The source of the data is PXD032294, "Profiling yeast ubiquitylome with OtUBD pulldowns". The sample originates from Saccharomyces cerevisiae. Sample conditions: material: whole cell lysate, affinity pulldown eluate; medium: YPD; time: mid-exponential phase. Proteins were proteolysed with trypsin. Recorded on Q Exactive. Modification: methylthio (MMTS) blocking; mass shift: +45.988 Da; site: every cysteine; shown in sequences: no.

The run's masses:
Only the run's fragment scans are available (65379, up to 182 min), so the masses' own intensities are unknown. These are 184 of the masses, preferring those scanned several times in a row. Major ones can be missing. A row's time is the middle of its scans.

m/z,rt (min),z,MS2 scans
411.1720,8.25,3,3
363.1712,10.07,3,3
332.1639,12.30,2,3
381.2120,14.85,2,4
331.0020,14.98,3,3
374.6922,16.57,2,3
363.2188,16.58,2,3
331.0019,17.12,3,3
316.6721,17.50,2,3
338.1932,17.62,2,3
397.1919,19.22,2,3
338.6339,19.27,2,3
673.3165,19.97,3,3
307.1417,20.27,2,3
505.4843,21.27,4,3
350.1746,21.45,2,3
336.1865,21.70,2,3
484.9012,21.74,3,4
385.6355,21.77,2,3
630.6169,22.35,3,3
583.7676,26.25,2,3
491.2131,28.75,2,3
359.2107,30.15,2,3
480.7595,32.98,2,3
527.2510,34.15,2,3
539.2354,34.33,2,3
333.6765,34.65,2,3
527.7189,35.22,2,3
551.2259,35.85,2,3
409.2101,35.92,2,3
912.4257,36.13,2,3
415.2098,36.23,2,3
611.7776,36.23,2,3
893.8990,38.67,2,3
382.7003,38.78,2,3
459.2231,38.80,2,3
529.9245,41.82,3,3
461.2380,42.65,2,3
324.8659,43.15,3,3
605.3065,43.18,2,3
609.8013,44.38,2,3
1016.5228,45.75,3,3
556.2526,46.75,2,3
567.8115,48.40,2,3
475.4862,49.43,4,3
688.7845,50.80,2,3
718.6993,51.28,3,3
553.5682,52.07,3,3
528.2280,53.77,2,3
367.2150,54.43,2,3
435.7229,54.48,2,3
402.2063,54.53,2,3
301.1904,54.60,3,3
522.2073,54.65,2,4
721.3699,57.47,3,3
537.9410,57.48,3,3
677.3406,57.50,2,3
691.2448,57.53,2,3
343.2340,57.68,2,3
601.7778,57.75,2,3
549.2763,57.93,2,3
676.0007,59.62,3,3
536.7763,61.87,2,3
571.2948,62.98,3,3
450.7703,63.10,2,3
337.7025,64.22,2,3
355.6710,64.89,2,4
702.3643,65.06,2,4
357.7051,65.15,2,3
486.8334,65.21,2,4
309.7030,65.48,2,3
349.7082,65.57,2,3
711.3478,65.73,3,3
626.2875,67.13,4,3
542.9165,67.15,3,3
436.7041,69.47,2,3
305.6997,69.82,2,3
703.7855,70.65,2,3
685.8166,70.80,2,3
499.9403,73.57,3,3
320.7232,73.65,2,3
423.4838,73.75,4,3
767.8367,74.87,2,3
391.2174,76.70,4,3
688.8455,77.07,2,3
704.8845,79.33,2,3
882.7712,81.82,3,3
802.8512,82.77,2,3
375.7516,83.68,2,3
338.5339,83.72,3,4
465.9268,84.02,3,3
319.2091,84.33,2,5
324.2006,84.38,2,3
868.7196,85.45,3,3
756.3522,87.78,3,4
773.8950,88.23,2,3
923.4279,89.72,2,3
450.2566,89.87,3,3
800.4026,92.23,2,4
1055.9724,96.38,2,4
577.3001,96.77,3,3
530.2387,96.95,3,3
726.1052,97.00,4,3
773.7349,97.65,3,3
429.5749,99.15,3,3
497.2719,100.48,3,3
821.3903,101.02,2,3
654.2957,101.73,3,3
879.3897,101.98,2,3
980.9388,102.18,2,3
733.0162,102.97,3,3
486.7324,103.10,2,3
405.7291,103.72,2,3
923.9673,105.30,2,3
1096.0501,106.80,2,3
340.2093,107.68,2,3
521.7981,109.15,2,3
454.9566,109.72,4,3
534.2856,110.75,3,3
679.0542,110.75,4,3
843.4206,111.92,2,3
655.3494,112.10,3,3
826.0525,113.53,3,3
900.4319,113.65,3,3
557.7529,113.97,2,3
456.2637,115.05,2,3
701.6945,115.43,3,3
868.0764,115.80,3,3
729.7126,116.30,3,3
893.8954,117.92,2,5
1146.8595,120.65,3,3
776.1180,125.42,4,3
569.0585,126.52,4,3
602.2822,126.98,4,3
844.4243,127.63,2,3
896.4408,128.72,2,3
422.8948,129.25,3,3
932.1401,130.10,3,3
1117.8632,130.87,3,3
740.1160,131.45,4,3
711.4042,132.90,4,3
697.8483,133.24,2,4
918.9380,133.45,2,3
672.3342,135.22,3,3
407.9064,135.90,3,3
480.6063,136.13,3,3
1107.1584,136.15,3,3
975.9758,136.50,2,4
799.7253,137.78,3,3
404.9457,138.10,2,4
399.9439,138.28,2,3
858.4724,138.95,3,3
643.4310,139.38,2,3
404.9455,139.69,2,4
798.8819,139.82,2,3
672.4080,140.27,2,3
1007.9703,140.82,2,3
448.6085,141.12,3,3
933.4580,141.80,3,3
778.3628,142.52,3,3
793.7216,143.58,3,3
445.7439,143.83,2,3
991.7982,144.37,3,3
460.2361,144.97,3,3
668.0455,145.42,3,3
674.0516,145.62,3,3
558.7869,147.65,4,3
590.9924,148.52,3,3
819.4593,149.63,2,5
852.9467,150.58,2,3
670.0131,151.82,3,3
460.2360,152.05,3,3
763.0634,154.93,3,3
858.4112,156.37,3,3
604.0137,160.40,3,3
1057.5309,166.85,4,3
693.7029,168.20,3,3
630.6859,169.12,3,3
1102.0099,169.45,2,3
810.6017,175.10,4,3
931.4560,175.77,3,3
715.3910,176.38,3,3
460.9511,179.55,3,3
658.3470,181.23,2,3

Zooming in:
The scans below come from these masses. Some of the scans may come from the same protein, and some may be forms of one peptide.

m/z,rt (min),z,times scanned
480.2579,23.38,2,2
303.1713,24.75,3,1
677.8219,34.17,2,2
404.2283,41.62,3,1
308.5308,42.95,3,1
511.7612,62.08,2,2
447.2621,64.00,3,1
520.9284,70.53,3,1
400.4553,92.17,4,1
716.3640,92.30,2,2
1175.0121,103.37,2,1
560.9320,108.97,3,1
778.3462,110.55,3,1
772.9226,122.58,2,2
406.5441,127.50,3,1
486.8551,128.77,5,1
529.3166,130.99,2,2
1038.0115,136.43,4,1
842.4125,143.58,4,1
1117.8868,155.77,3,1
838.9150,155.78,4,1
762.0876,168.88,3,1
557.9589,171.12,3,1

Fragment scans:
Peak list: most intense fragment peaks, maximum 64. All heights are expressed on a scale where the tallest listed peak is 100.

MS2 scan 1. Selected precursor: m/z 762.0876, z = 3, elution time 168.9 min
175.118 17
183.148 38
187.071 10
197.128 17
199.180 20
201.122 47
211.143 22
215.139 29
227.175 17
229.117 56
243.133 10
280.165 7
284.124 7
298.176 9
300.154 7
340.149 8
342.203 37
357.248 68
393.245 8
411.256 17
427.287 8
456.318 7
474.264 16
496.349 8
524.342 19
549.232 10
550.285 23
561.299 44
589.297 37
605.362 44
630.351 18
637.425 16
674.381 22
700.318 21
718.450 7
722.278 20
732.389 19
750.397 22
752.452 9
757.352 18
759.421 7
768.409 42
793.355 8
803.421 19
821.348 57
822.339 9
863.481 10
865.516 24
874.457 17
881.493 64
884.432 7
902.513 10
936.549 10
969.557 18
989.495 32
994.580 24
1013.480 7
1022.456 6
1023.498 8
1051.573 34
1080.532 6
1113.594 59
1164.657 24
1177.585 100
Rank 1: ELDPISLILIPGETM[Oxidation]W[Trp->Kynurenin]VPIK (less likely)
Annotation: 1177.585 [y10] | 357.248 [y3] | 881.493 [b8] | 1113.594 [y10-64] | 768.409 [b7] | 589.297 [y10^2] | 215.139 [a2] | 994.580 [b9] | 550.285 [b5-18] | 750.397 [b7-18] | 722.278 [int. PGETM[Oxidation]W[Trp->Kynurenin]] | 524.342 [int. PISLI] | 411.256 [int. PISL] | 637.425 [int. PISLIL] | 863.481 [b8-18] | 243.133 [b2] | 298.176 [int. PIS] | 340.149 [b3-18] | 427.287 [int. ISLI] | 284.124 [int. PGE] | 456.318 [y4] | 280.165 [int. PIS-18] | 1080.532 [y9]

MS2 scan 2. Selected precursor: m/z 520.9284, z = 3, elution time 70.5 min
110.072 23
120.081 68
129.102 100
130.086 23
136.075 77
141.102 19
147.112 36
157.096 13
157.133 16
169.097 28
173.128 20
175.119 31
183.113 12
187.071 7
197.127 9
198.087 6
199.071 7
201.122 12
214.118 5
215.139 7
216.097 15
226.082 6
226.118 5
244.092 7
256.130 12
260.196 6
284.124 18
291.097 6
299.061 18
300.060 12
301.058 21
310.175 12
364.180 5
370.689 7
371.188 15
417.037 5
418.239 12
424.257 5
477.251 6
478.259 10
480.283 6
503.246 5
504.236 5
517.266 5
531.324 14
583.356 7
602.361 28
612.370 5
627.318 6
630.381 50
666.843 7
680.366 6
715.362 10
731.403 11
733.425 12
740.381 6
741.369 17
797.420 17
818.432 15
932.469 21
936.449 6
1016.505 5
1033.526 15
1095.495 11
Rank 1: MPADLTNSEALKDR (almost certain)
Annotation: 175.119 [y1] | 602.361 [y5] | 932.469 [y8] | 818.432 [y7] | 1033.526 [y9] | 531.324 [y4] | 418.239 [y3] | 731.403 [y6] | 715.362 [y13^2] | 666.843 [y12^2] | 627.318 [b12-18^2] | 517.266 [y9^2] | 1016.505 [y9-17]

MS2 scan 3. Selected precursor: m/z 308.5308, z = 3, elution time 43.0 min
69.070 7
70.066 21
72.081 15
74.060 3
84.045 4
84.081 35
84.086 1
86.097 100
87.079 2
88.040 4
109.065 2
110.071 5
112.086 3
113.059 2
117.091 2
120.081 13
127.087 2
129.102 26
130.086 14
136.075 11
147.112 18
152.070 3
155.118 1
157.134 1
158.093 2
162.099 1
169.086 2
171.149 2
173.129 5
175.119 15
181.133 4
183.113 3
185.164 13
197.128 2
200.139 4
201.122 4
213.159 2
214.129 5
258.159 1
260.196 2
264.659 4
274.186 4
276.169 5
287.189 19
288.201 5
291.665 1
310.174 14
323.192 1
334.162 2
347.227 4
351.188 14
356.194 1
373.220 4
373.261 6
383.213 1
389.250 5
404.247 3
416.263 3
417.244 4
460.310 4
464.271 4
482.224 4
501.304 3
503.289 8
Rank 1: GRHILSIK (almost certain)
Annotation: 86.097 [immonium L/I] | 84.081 [immonium K-17] | 129.102 [y1-18] | 147.112 [y1] | 351.188 [b3] | 130.086 [y1-17] | 110.071 [immonium H] | 214.129 [b2] | 460.310 [y4] | 464.271 [b4] | 347.227 [y3] | 74.060 [y1^2] | 112.086 [immonium R-17] | 260.196 [y2] | 334.162 [b3-17] | 323.192 [a3]

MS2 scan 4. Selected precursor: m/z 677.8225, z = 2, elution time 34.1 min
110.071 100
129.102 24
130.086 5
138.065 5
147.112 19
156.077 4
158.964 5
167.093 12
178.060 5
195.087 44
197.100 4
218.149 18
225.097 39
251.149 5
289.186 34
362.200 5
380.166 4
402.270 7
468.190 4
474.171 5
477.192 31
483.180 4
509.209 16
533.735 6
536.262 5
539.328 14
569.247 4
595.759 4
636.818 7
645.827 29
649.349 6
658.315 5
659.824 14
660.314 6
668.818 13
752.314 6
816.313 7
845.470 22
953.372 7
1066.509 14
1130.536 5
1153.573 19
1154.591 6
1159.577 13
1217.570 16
Rank 1: HSEEM[Oxidation]SVHIAAK (almost certain)
Annotation: 110.071 [immonium H] | 225.097 [b2] | 289.186 [y3] | 477.192 [b8^2] | 645.827 [precursor-64^2] | 129.102 [y1-18] | 147.112 [y1] | 1153.573 [y11-64] | 218.149 [y2] | 1217.570 [y11] | 539.328 [y5] | 668.818 [precursor-18^2] | 816.313 [b7] | 953.372 [b8] | 402.270 [y4] | 533.735 [b9^2] | 752.314 [b7-64] | 251.149 [int. HI] | 1130.536 [y10] | 130.086 [y1-17] | 595.759 [b11-18^2] | 569.247 [b10^2] | 483.180 [b4] | 468.190 [b8-18^2] | 197.100 [a2]

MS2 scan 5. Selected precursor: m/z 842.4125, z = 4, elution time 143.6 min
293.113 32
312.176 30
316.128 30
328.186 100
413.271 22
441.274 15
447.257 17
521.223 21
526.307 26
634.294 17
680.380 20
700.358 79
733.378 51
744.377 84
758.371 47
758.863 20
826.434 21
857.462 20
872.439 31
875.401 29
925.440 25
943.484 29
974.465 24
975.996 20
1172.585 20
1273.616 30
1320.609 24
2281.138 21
Rank 1: VLDIYEIENSSGVVVSM[Oxidation]GGQTSNNIAM[Oxidation]TLHR (highly likely)
Annotation: 328.186 [b3] | 744.377 [y6] | 733.378 [b6] | 758.371 [y14^2] | 293.113 [int. YE] | 1273.616 [y11] | 312.176 [y2] | 875.401 [y16^2] | 526.307 [y4] | 1320.609 [b12] | 974.465 [y18^2] | 413.271 [a4] | 521.223 [int. DIYE] | 680.380 [y6-64] | 857.462 [y7] | 1172.585 [y10] | 441.274 [b4]

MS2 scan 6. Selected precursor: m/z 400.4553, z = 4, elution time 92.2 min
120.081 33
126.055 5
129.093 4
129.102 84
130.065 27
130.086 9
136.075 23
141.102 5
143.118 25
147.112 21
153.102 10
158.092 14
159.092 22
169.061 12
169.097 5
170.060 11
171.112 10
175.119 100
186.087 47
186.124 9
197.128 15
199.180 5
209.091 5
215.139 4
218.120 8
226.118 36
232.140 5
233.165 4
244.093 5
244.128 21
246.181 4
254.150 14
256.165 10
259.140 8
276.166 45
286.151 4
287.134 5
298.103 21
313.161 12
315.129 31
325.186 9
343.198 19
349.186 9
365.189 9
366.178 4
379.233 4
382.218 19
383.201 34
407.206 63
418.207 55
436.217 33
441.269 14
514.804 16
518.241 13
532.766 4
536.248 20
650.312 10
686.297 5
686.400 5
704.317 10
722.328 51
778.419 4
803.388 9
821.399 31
Rank 1: KGYSVDKVWEMTR (almost certain)
Annotation: 175.119 [y1] | 407.206 [y3] | 418.207 [b4-18] | 722.328 [y5] | 276.166 [y2] | 436.217 [b4] | 821.399 [y6] | 136.075 [immonium Y] | 159.092 [immonium W] | 244.128 [int. DK] | 536.248 [y4] | 343.198 [int. VDK] | 158.092 [y1-17] | 518.241 [y4-18] | 650.312 [b6] | 704.317 [y5-18] | 349.186 [b3] | 803.388 [y6-18] | 186.124 [b2] | 259.140 [y2-17] | 169.097 [b2-17] | 532.766 [y8^2]

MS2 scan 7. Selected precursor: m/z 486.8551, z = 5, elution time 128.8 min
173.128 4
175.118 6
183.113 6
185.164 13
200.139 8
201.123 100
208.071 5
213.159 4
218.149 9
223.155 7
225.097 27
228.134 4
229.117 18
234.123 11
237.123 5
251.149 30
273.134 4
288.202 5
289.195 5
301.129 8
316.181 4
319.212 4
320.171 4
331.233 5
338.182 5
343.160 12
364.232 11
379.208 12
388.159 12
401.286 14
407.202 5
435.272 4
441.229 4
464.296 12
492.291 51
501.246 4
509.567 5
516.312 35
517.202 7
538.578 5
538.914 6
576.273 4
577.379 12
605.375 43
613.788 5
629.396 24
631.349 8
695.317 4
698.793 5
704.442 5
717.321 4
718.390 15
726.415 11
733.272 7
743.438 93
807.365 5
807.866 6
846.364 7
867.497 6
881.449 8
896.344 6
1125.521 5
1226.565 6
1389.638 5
Rank 1: IHIAGLVISHYTDEYSHYLAK (almost certain)
Annotation: 201.123 [y2-17] | 492.291 [b5] | 605.375 [b6] | 251.149 [b2] | 225.097 [int. SH] | 718.390 [y6] | 185.164 [int. LV-28] | 388.159 [int. SHY] | 464.296 [a5] | 577.379 [a6] | 379.208 [int. HIAG] | 364.232 [b3] | 218.149 [y2] | 631.349 [y5] | 301.129 [int. HY] | 200.139 [y2-18] | 881.449 [y7] | 223.155 [a2] | 517.202 [int. HYTD] | 807.866 [y13^2 iso1] | 538.914 [y13^3 iso1] | 1226.565 [y10] | 331.233 [y3] | 338.182 [int. ISH] | 704.442 [b7] | 613.788 [y10^2] | 1125.521 [y9] | 509.567 [y12^3] | 1389.638 [y11] | 807.365 [y13^2] | 538.578 [y13^3] | 316.181 [y5^2] | 576.273 [y14^3] | 695.317 [y11^2] | 501.246 [int. ISHY] | 213.159 [int. LV] | 273.134 [int. HY-28] | 320.171 [int. ISH-18] | 435.272 [b4] | 441.229 [y7^2]

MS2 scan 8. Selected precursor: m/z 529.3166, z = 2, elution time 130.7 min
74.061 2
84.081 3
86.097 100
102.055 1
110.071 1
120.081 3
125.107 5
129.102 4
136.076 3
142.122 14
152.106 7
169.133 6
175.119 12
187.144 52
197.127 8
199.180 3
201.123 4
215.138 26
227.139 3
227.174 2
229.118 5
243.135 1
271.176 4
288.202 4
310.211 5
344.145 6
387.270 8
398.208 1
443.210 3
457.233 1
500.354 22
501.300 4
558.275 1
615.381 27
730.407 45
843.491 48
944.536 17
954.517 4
Rank 1: LTIDDIVLR (almost certain)
Annotation: 86.097 [immonium L/I] | 187.144 [a2] | 843.491 [y7] | 730.407 [y6] | 615.381 [y5] | 215.138 [b2] | 500.354 [y4] | 944.536 [y8] | 175.119 [y1] | 197.127 [b2-18] | 387.270 [y3] | 344.145 [int. IDD] | 310.211 [b3-18] | 229.118 [int. ID] | 201.123 [int. ID-28] | 288.202 [y2] | 271.176 [y2-17] | 443.210 [int. DDIV] | 74.061 [immonium T] | 558.275 [b5]

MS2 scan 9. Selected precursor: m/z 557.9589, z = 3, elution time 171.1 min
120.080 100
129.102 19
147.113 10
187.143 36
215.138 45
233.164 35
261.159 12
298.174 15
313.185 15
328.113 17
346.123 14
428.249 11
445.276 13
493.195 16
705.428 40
Rank 1: DTEFLFDVFIQAVK (highly likely)
Annotation: 120.080 [immonium F] | 705.428 [y6] | 233.164 [int. FL-28] | 129.102 [y1-18] | 328.113 [b3-18] | 493.195 [b4] | 313.185 [int. IQA] | 346.123 [b3] | 445.276 [y4] | 261.159 [int. FL] | 428.249 [y4-17] | 147.113 [y1]

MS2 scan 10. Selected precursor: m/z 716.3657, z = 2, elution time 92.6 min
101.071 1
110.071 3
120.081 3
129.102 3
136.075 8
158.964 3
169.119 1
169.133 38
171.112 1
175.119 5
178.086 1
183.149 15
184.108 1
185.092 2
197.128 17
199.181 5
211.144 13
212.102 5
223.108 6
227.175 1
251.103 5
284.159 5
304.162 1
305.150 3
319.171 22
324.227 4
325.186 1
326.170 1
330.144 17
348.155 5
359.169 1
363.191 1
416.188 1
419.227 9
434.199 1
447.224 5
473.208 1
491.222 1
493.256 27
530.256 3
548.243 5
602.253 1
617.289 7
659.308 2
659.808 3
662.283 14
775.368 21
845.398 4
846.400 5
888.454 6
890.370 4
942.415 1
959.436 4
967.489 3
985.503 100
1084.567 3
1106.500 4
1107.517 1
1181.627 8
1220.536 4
Rank 1: YSPVPIINGGN[Deamidated]GSR (almost certain)
Annotation: 985.503 [y10] | 169.133 [int. PV-28] | 493.256 [y10^2] | 319.171 [y3] | 775.368 [y8] | 197.128 [int. PV] | 330.144 [b3-18] | 183.149 [int. PI-28] | 662.283 [y7] | 211.144 [int. PI] | 419.227 [a4] | 1181.627 [y12] | 136.075 [immonium Y] | 223.108 [a2] | 888.454 [y9] | 548.243 [y6] | 348.155 [b3] | 199.181 [int. II-28] | 284.159 [int. SPV] | 175.119 [y1] | 251.103 [b2] | 447.224 [b4] | 324.227 [int. PII] | 967.489 [y10-18] | 1084.567 [y11] | 185.092 [int. SP] | 473.208 [y5-18] | 434.199 [y4] | 491.222 [y5] | 416.188 [y4-18] | 227.175 [int. II]

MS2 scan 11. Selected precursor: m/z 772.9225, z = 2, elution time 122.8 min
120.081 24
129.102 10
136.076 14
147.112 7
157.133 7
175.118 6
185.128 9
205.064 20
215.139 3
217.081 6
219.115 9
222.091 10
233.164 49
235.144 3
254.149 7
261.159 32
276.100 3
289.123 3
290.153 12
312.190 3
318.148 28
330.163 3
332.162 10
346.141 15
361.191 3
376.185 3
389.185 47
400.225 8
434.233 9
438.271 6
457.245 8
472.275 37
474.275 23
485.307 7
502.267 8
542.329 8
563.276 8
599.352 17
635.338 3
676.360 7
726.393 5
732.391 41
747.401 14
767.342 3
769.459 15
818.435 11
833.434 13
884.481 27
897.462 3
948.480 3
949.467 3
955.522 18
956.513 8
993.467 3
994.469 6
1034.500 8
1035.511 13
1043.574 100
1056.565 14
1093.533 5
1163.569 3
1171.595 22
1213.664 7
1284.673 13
Rank 1: AIM[Oxidation]GLPLTPYPVEK (almost certain)
Annotation: 1043.574 [y9] | 389.185 [b4] | 732.391 [y6] | 472.275 [y4] | 318.148 [int. IM[Oxidation]G] | 474.275 [a5] | 136.076 [immonium Y] | 833.434 [y7] | 129.102 [y1-18] | 332.162 [b3] | 185.128 [b2] | 502.267 [b5] | 457.245 [int. PYPV] | 157.133 [a2] | 147.112 [y1] | 438.271 [b5-64] | 312.190 [int. PLT] | 635.338 [y5] | 361.191 [a4]

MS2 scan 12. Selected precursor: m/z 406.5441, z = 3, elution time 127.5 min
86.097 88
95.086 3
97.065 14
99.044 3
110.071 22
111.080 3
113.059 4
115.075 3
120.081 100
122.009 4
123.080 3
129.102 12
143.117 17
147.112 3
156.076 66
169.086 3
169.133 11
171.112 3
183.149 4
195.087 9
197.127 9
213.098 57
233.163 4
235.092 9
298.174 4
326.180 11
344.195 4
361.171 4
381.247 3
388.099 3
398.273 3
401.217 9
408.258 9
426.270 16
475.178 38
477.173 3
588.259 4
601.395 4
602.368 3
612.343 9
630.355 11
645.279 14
Rank 1: KTPVFGICLGH (almost certain)
Annotation: 120.081 [immonium F] | 86.097 [immonium L/I] | 156.076 [y1] | 213.098 [y2] | 475.178 [y4] | 110.071 [immonium H] | 143.117 [int. GI-28] | 426.270 [b4] | 645.279 [y6] | 326.180 [y3] | 169.133 [int. PV-28] | 630.355 [b6] | 197.127 [int. PV] | 612.343 [b6-18] | 401.217 [int. PVFG] | 195.087 [y2-18] | 408.258 [b4-18] | 298.174 [int. TPV] | 588.259 [y5] | 344.195 [int. PVF] | 171.112 [int. GI] | 398.273 [a4]

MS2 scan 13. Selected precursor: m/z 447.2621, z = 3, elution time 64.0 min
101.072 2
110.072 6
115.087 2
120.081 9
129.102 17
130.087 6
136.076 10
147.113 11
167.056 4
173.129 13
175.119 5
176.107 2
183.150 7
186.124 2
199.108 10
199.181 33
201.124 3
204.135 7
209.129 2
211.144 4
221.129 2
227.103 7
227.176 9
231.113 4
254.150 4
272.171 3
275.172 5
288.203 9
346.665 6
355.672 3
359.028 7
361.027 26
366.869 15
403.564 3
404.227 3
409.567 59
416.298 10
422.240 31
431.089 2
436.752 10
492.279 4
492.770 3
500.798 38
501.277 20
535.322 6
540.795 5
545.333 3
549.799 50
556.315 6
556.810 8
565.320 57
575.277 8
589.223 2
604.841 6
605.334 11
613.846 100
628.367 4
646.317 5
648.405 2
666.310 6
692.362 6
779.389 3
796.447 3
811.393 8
Rank 1: LPEGLREELRK (almost certain)
Annotation: 613.846 [y10^2] | 409.567 [y10^3] | 565.320 [y9^2] | 500.798 [y8^2] | 129.102 [y1-18] | 605.334 [y10-17^2] | 147.113 [y1] | 416.298 [y3] | 556.810 [y9-17^2] | 183.150 [a2] | 556.315 [y9-18^2] | 130.087 [y1-17] | 604.841 [y10-18^2] | 492.279 [b5-18] | 211.144 [b2]

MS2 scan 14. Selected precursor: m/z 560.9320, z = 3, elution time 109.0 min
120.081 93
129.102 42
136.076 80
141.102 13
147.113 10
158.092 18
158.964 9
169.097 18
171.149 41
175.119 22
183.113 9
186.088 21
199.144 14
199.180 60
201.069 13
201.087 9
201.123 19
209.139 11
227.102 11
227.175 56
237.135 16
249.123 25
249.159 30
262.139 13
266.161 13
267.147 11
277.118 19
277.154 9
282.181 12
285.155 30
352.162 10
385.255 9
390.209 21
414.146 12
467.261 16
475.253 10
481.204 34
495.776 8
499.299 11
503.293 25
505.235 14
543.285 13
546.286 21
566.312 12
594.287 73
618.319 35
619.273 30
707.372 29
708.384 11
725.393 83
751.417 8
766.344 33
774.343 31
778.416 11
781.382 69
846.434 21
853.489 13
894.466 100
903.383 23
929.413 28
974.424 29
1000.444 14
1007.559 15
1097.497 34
Rank 1: unassigned
Some peaks fit a peptide that may have been co-isolated: VVEFFEVKNDSTDLADHKPENPIR, 5+, precursor 560.69. Ions: 175.119 [y1] | 199.144 [b2] | 385.255 [y3] | 475.253 [b4] | 499.299 [y4] | 725.393 [y6] | 853.489 [y7]

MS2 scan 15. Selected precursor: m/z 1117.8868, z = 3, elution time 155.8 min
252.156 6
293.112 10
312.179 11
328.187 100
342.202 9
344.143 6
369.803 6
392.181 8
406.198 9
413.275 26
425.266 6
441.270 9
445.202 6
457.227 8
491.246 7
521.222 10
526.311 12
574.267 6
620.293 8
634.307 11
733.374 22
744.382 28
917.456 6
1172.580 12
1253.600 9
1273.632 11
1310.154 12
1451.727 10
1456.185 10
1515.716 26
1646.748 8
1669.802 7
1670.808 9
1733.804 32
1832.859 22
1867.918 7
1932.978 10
Rank 1: VLDIYEIENSSGVVVSMGGQTSNNIAM[Oxidation]TLHR via the M+1 peak (more likely than not) / VLDIYEIEN[Deamidated]SSGVVVSMGGQTSNNIAM[Oxidation]TLHR (less likely)
Either deamidation, or the instrument picked a heavier isotope.
Annotation for the leading candidate: 328.187 [b3] | 1733.804 [y16] | 744.382 [y6] | 1515.716 [y14] | 413.275 [a4] | 1832.859 [y17] | 733.374 [b6] | 1172.580 [y10] | 526.311 [y4] | 312.179 [y2] | 1273.632 [y11] | 1451.727 [y14-64] | 521.222 [int. DIYE] | 293.112 [int. YE] | 1670.808 [y16-64 iso1] | 406.198 [int. IYE] | 441.270 [b4] | 342.202 [int. LDI] | 392.181 [int. DIY] | 1646.748 [y15] | 1669.802 [y16-64] | 425.266 [y3]

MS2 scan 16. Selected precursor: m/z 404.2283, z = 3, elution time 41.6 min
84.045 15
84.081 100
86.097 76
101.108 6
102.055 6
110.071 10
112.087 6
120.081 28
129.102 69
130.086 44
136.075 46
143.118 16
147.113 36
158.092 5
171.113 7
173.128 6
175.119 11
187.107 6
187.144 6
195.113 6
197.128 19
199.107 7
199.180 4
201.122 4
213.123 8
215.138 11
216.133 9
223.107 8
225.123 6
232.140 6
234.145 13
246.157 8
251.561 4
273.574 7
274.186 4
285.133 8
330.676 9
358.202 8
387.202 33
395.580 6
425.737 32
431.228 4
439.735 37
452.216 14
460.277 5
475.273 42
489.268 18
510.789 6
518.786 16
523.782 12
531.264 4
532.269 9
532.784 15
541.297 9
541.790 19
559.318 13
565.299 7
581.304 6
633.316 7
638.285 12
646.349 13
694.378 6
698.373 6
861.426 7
Rank 1: FRRPASYVSK (almost certain)
Annotation: 84.081 [immonium K-17] | 129.102 [y1-18] | 136.075 [immonium Y] | 130.086 [y1-17] | 439.735 [b7^2] | 147.113 [y1] | 120.081 [immonium F] | 489.268 [b8^2] | 532.784 [b9^2] | 234.145 [y2] | 523.782 [b9-18^2] | 216.133 [y2-18] | 358.202 [b6^2] | 565.299 [y5-18] | 101.108 [immonium K] | 112.087 [immonium R-17] | 698.373 [b6-17] | 460.277 [b3]

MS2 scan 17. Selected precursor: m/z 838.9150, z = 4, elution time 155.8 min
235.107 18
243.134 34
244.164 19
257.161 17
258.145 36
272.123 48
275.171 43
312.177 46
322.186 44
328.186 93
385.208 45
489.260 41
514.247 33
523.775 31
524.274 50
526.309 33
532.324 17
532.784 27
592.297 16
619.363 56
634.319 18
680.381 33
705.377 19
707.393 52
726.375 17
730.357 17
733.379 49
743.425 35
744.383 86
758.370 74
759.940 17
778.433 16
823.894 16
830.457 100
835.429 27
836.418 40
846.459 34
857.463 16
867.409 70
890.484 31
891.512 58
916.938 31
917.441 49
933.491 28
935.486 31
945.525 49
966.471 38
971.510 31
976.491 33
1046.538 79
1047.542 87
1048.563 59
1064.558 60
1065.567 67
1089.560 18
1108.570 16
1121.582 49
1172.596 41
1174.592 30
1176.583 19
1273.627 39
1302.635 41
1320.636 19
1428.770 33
Rank 1: VLDIYEIENSSGVVVSMGGQTSNNIAM[Oxidation]TLHR via the M+2 peak (almost certain)
Annotation: 328.186 [b3] | 744.383 [y6] | 758.370 [y14^2] | 867.409 [y16^2] | 733.379 [b6] | 917.441 [y17^2 iso1] | 312.177 [y2] | 1302.635 [b12-18] | 1172.596 [y10] | 1273.627 [y11] | 966.471 [y18^2] | 846.459 [b7] | 526.309 [y4] | 680.381 [y6-64] | 971.510 [y8] | 916.938 [y17^2] | 1320.636 [b12] | 1176.583 [b10] | 705.377 [a6] | 1089.560 [b9] | 726.375 [y6-18] | 857.463 [y7] | 823.894 [y15^2]

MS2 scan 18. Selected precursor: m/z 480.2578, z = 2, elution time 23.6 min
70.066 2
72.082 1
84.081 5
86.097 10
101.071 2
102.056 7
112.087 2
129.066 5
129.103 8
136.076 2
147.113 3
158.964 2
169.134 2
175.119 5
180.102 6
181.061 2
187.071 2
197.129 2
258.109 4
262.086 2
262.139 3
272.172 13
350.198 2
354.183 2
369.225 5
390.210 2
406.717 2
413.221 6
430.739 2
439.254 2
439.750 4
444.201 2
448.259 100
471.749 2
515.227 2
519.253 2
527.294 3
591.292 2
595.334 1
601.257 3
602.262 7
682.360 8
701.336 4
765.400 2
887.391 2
Rank 1: LM[Oxidation]SSRPPR (almost certain)
Annotation: 448.259 [precursor-64^2] | 272.172 [y2] | 86.097 [immonium L/I] | 682.360 [y6-17] | 369.225 [y3] | 175.119 [y1] | 527.294 [b5-64] | 70.066 [immonium P] | 112.087 [immonium R-17] | 197.129 [b2-64] | 471.749 [precursor-17^2] | 591.292 [b5] | 350.198 [y6^2] | 595.334 [y5-17]

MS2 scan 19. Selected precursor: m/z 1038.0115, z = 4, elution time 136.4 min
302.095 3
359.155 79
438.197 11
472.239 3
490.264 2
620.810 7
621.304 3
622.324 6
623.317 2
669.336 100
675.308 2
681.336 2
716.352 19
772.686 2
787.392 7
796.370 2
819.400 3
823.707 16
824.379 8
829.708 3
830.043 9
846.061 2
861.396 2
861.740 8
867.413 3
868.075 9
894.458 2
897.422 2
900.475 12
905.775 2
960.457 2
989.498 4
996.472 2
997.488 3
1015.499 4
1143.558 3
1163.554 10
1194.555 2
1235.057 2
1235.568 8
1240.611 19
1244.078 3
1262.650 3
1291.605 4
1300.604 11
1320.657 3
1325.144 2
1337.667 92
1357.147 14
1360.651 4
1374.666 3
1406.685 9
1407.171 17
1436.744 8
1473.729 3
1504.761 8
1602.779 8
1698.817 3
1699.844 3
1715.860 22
Rank 1: N[Deamidated]GELVM[Oxidation]HVVSEHVENAGVHSGDATLIVPPQDLAPETVDR (more likely than not)
Annotation: 669.336 [y12^2] | 1337.667 [y12] | 716.352 [y6] | 1240.611 [y11] | 1357.147 [b26^2] | 900.475 [y8] | 438.197 [int. PPQD] | 1300.604 [b25^2] | 1406.685 [b27^2] | 1436.744 [y13] | 787.392 [y7] | 620.810 [y11^2] | 1291.605 [b25-18^2] | 1015.499 [y9] | 1143.558 [y10] | 829.708 [b24^3] | 997.488 [y9-18] | 302.095 [b3] | 1320.657 [y12-17] | 1244.078 [b24^2] | 867.413 [b25^3] | 1194.555 [b11-18] | 897.422 [b8] | 996.472 [b9] | 1235.057 [b24-18^2] | 675.308 [b12^2] | 490.264 [y4]

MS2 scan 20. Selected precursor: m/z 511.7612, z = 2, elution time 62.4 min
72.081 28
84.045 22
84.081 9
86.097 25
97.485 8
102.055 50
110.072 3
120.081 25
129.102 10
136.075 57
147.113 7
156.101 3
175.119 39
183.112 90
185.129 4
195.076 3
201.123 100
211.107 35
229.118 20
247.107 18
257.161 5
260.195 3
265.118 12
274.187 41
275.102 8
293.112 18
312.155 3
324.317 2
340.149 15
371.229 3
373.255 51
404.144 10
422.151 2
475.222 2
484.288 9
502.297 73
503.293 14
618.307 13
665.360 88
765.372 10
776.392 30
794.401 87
Rank 1: EVEYEVVR (almost certain)
Annotation: 201.123 [a2] | 665.360 [y5] | 794.401 [y6] | 502.297 [y4] | 136.075 [immonium Y] | 373.255 [y3] | 102.055 [a1] | 274.187 [y2] | 175.119 [y1] | 211.107 [b2-18] | 776.392 [y6-18] | 72.081 [immonium V] | 84.045 [immonium E-18] | 229.118 [b2] | 293.112 [int. EY] | 340.149 [b3-18] | 265.118 [int. EY-28] | 484.288 [y4-18] | 275.102 [int. EY-18] | 257.161 [y2-17]

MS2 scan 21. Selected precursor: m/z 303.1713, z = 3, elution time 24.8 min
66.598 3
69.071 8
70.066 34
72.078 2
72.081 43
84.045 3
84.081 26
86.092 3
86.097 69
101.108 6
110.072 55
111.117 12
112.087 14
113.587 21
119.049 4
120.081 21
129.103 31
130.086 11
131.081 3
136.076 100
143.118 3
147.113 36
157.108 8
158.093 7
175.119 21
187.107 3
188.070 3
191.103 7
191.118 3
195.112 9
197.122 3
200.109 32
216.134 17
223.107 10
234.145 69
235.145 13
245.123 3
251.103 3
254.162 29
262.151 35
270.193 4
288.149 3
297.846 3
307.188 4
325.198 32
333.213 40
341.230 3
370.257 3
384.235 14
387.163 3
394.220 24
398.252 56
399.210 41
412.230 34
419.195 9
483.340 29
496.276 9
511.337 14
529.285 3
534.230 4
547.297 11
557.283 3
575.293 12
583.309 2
Relative to scan 16, this peptide measures about 303.17 Da lighter. Recurring here: scan 16's y1 and y2. Moved by the same mass, divided by the ion's charge: scan 16's b7^2 to 288.149 (b5^2 here).
Rank 1: RPASYVSK (almost certain)
Annotation: 136.076 [immonium Y] | 234.145 [y2] | 72.081 [immonium V] | 333.213 [y3] | 147.113 [y1] | 70.066 [immonium P] | 412.230 [b4] | 325.198 [b3] | 129.103 [y1-18] | 254.162 [b2] | 84.081 [immonium K-17] | 394.220 [b4-18] | 216.134 [y2-18] | 112.087 [immonium R-17] | 384.235 [a4] | 575.293 [b5] | 130.086 [y1-17] | 547.297 [a5] | 223.107 [int. SY-28] | 419.195 [int. PASY] | 496.276 [y4] | 101.108 [immonium K] | 307.188 [b3-18] | 557.283 [b5-18] | 251.103 [int. SY] | 288.149 [b5^2] | 187.107 [int. VS] | 583.309 [y5]
Apparently also in the isolation window: RIAGIHSR, 3+, precursor 303.85. Ions: 175.119 [y1] | 262.151 [y2] | 270.193 [b2] | 341.230 [b3] | 398.252 [b4] | 399.210 [y3] | 511.337 [b5]

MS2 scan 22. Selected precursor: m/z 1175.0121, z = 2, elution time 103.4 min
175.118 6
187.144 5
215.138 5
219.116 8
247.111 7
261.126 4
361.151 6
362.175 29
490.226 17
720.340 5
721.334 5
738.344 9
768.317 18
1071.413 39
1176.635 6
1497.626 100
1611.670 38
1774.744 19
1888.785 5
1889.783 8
Rank 1: TIM[Oxidation]VNYNPETVSTDYDEADR (almost certain)
Annotation: 1497.626 [y13] | 1071.413 [y9] | 1611.670 [y14] | 362.175 [b3] | 1774.744 [y15] | 768.317 [y6] | 490.226 [y4] | 738.344 [b6] | 1889.783 [y16 iso1] | 219.116 [int. M[Oxidation]V-28] | 247.111 [int. M[Oxidation]V] | 361.151 [int. M[Oxidation]VN] | 175.118 [y1] | 1888.785 [y16] | 187.144 [a2] | 720.340 [b6-18] | 215.138 [b2] | 721.334 [b6-17] | 261.126 [int. IM[Oxidation]]

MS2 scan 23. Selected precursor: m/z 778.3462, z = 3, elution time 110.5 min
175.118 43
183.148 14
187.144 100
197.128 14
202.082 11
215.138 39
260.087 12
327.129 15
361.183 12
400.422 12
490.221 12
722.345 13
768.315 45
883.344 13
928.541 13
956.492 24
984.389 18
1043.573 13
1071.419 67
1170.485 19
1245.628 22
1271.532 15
Compared with scan 22, this peptide measures about 15.99 Da lighter. Recurring here: scan 22's b2, y1, y4, y6 and y9. Moved by the same mass: that scan's b6 to 722.345.
Rank 1: TIMVNYNPETVSTDYDEADR (almost certain)
Annotation: 187.144 [a2] | 1071.419 [y9] | 768.315 [y6] | 175.118 [y1] | 215.138 [b2] | 1170.485 [y10] | 984.389 [y8] | 1271.532 [y11] | 197.128 [b2-18] | 883.344 [y7] | 722.345 [b6] | 490.221 [y4] | 361.183 [y3]

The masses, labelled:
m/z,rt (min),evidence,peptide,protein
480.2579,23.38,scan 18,LM[Oxidation]SSRPPR,URA2
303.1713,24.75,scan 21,RPASYVSK,URA2
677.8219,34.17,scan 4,HSEEM[Oxidation]SVHIAAK,URA2
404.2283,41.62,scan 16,FRRPASYVSK,URA2
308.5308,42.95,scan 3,GRHILSIK,URA2
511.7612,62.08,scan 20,EVEYEVVR,URA2 (or a close relative)
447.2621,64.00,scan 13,LPEGLREELRK,URA2
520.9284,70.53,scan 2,MPADLTNSEALKDR,SHE4
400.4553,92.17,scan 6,KGYSVDKVWEMTR,URA2
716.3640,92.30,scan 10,YSPVPIINGGN[Deamidated]GSR,URA2
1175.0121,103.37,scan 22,TIM[Oxidation]VNYNPETVSTDYDEADR,URA2
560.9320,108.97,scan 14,unlabelled,-
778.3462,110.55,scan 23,TIMVNYNPETVSTDYDEADR,URA2
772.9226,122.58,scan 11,AIM[Oxidation]GLPLTPYPVEK,URA2
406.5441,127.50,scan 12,KTPVFGICLGH,URA2
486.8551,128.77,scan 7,IHIAGLVISHYTDEYSHYLAK,URA2
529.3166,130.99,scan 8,LTIDDIVLR,URA2
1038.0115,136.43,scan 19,N[Deamidated]GELVM[Oxidation]HVVSEHVENAGVHSGDATLIVPPQDLAPETVDR (uncertain),"URA2, if the peptide is right"
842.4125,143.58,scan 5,VLDIYEIENSSGVVVSM[Oxidation]GGQTSNNIAM[Oxidation]TLHR,URA2
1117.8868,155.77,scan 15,VLDIYEIENSSGVVVSMGGQTSNNIAM[Oxidation]TLHR via the M+1 peak (uncertain),URA2
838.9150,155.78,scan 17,VLDIYEIENSSGVVVSMGGQTSNNIAM[Oxidation]TLHR via the M+2 peak,URA2
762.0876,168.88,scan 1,ELDPISLILIPGETM[Oxidation]W[Trp->Kynurenin]VPIK (only a guess),"RPN13, if the peptide is right"
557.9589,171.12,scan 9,DTEFLFDVFIQAVK,URA2

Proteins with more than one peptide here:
- Scans 3, 4, 5, 6, 7, 8, 9, 10, 11, 12, 13, 15, 16, 17, 18, 20, 21, 22 and 23: 16 peptides of Multifunctional protein URA2 (URA2, P07259). These scans cover residues 104-124, 295-305, 395-408, 642-649, 865-877, 1016-1035, 1046-1076, 1288-1301, 1447-1456, 1756-1764, 1883-1890, 1910-1917, 2012-2037 and 2098-2108 of its 2214 residues. 1 of the peptides could also come from a close relative. Scan 19 may belong here too.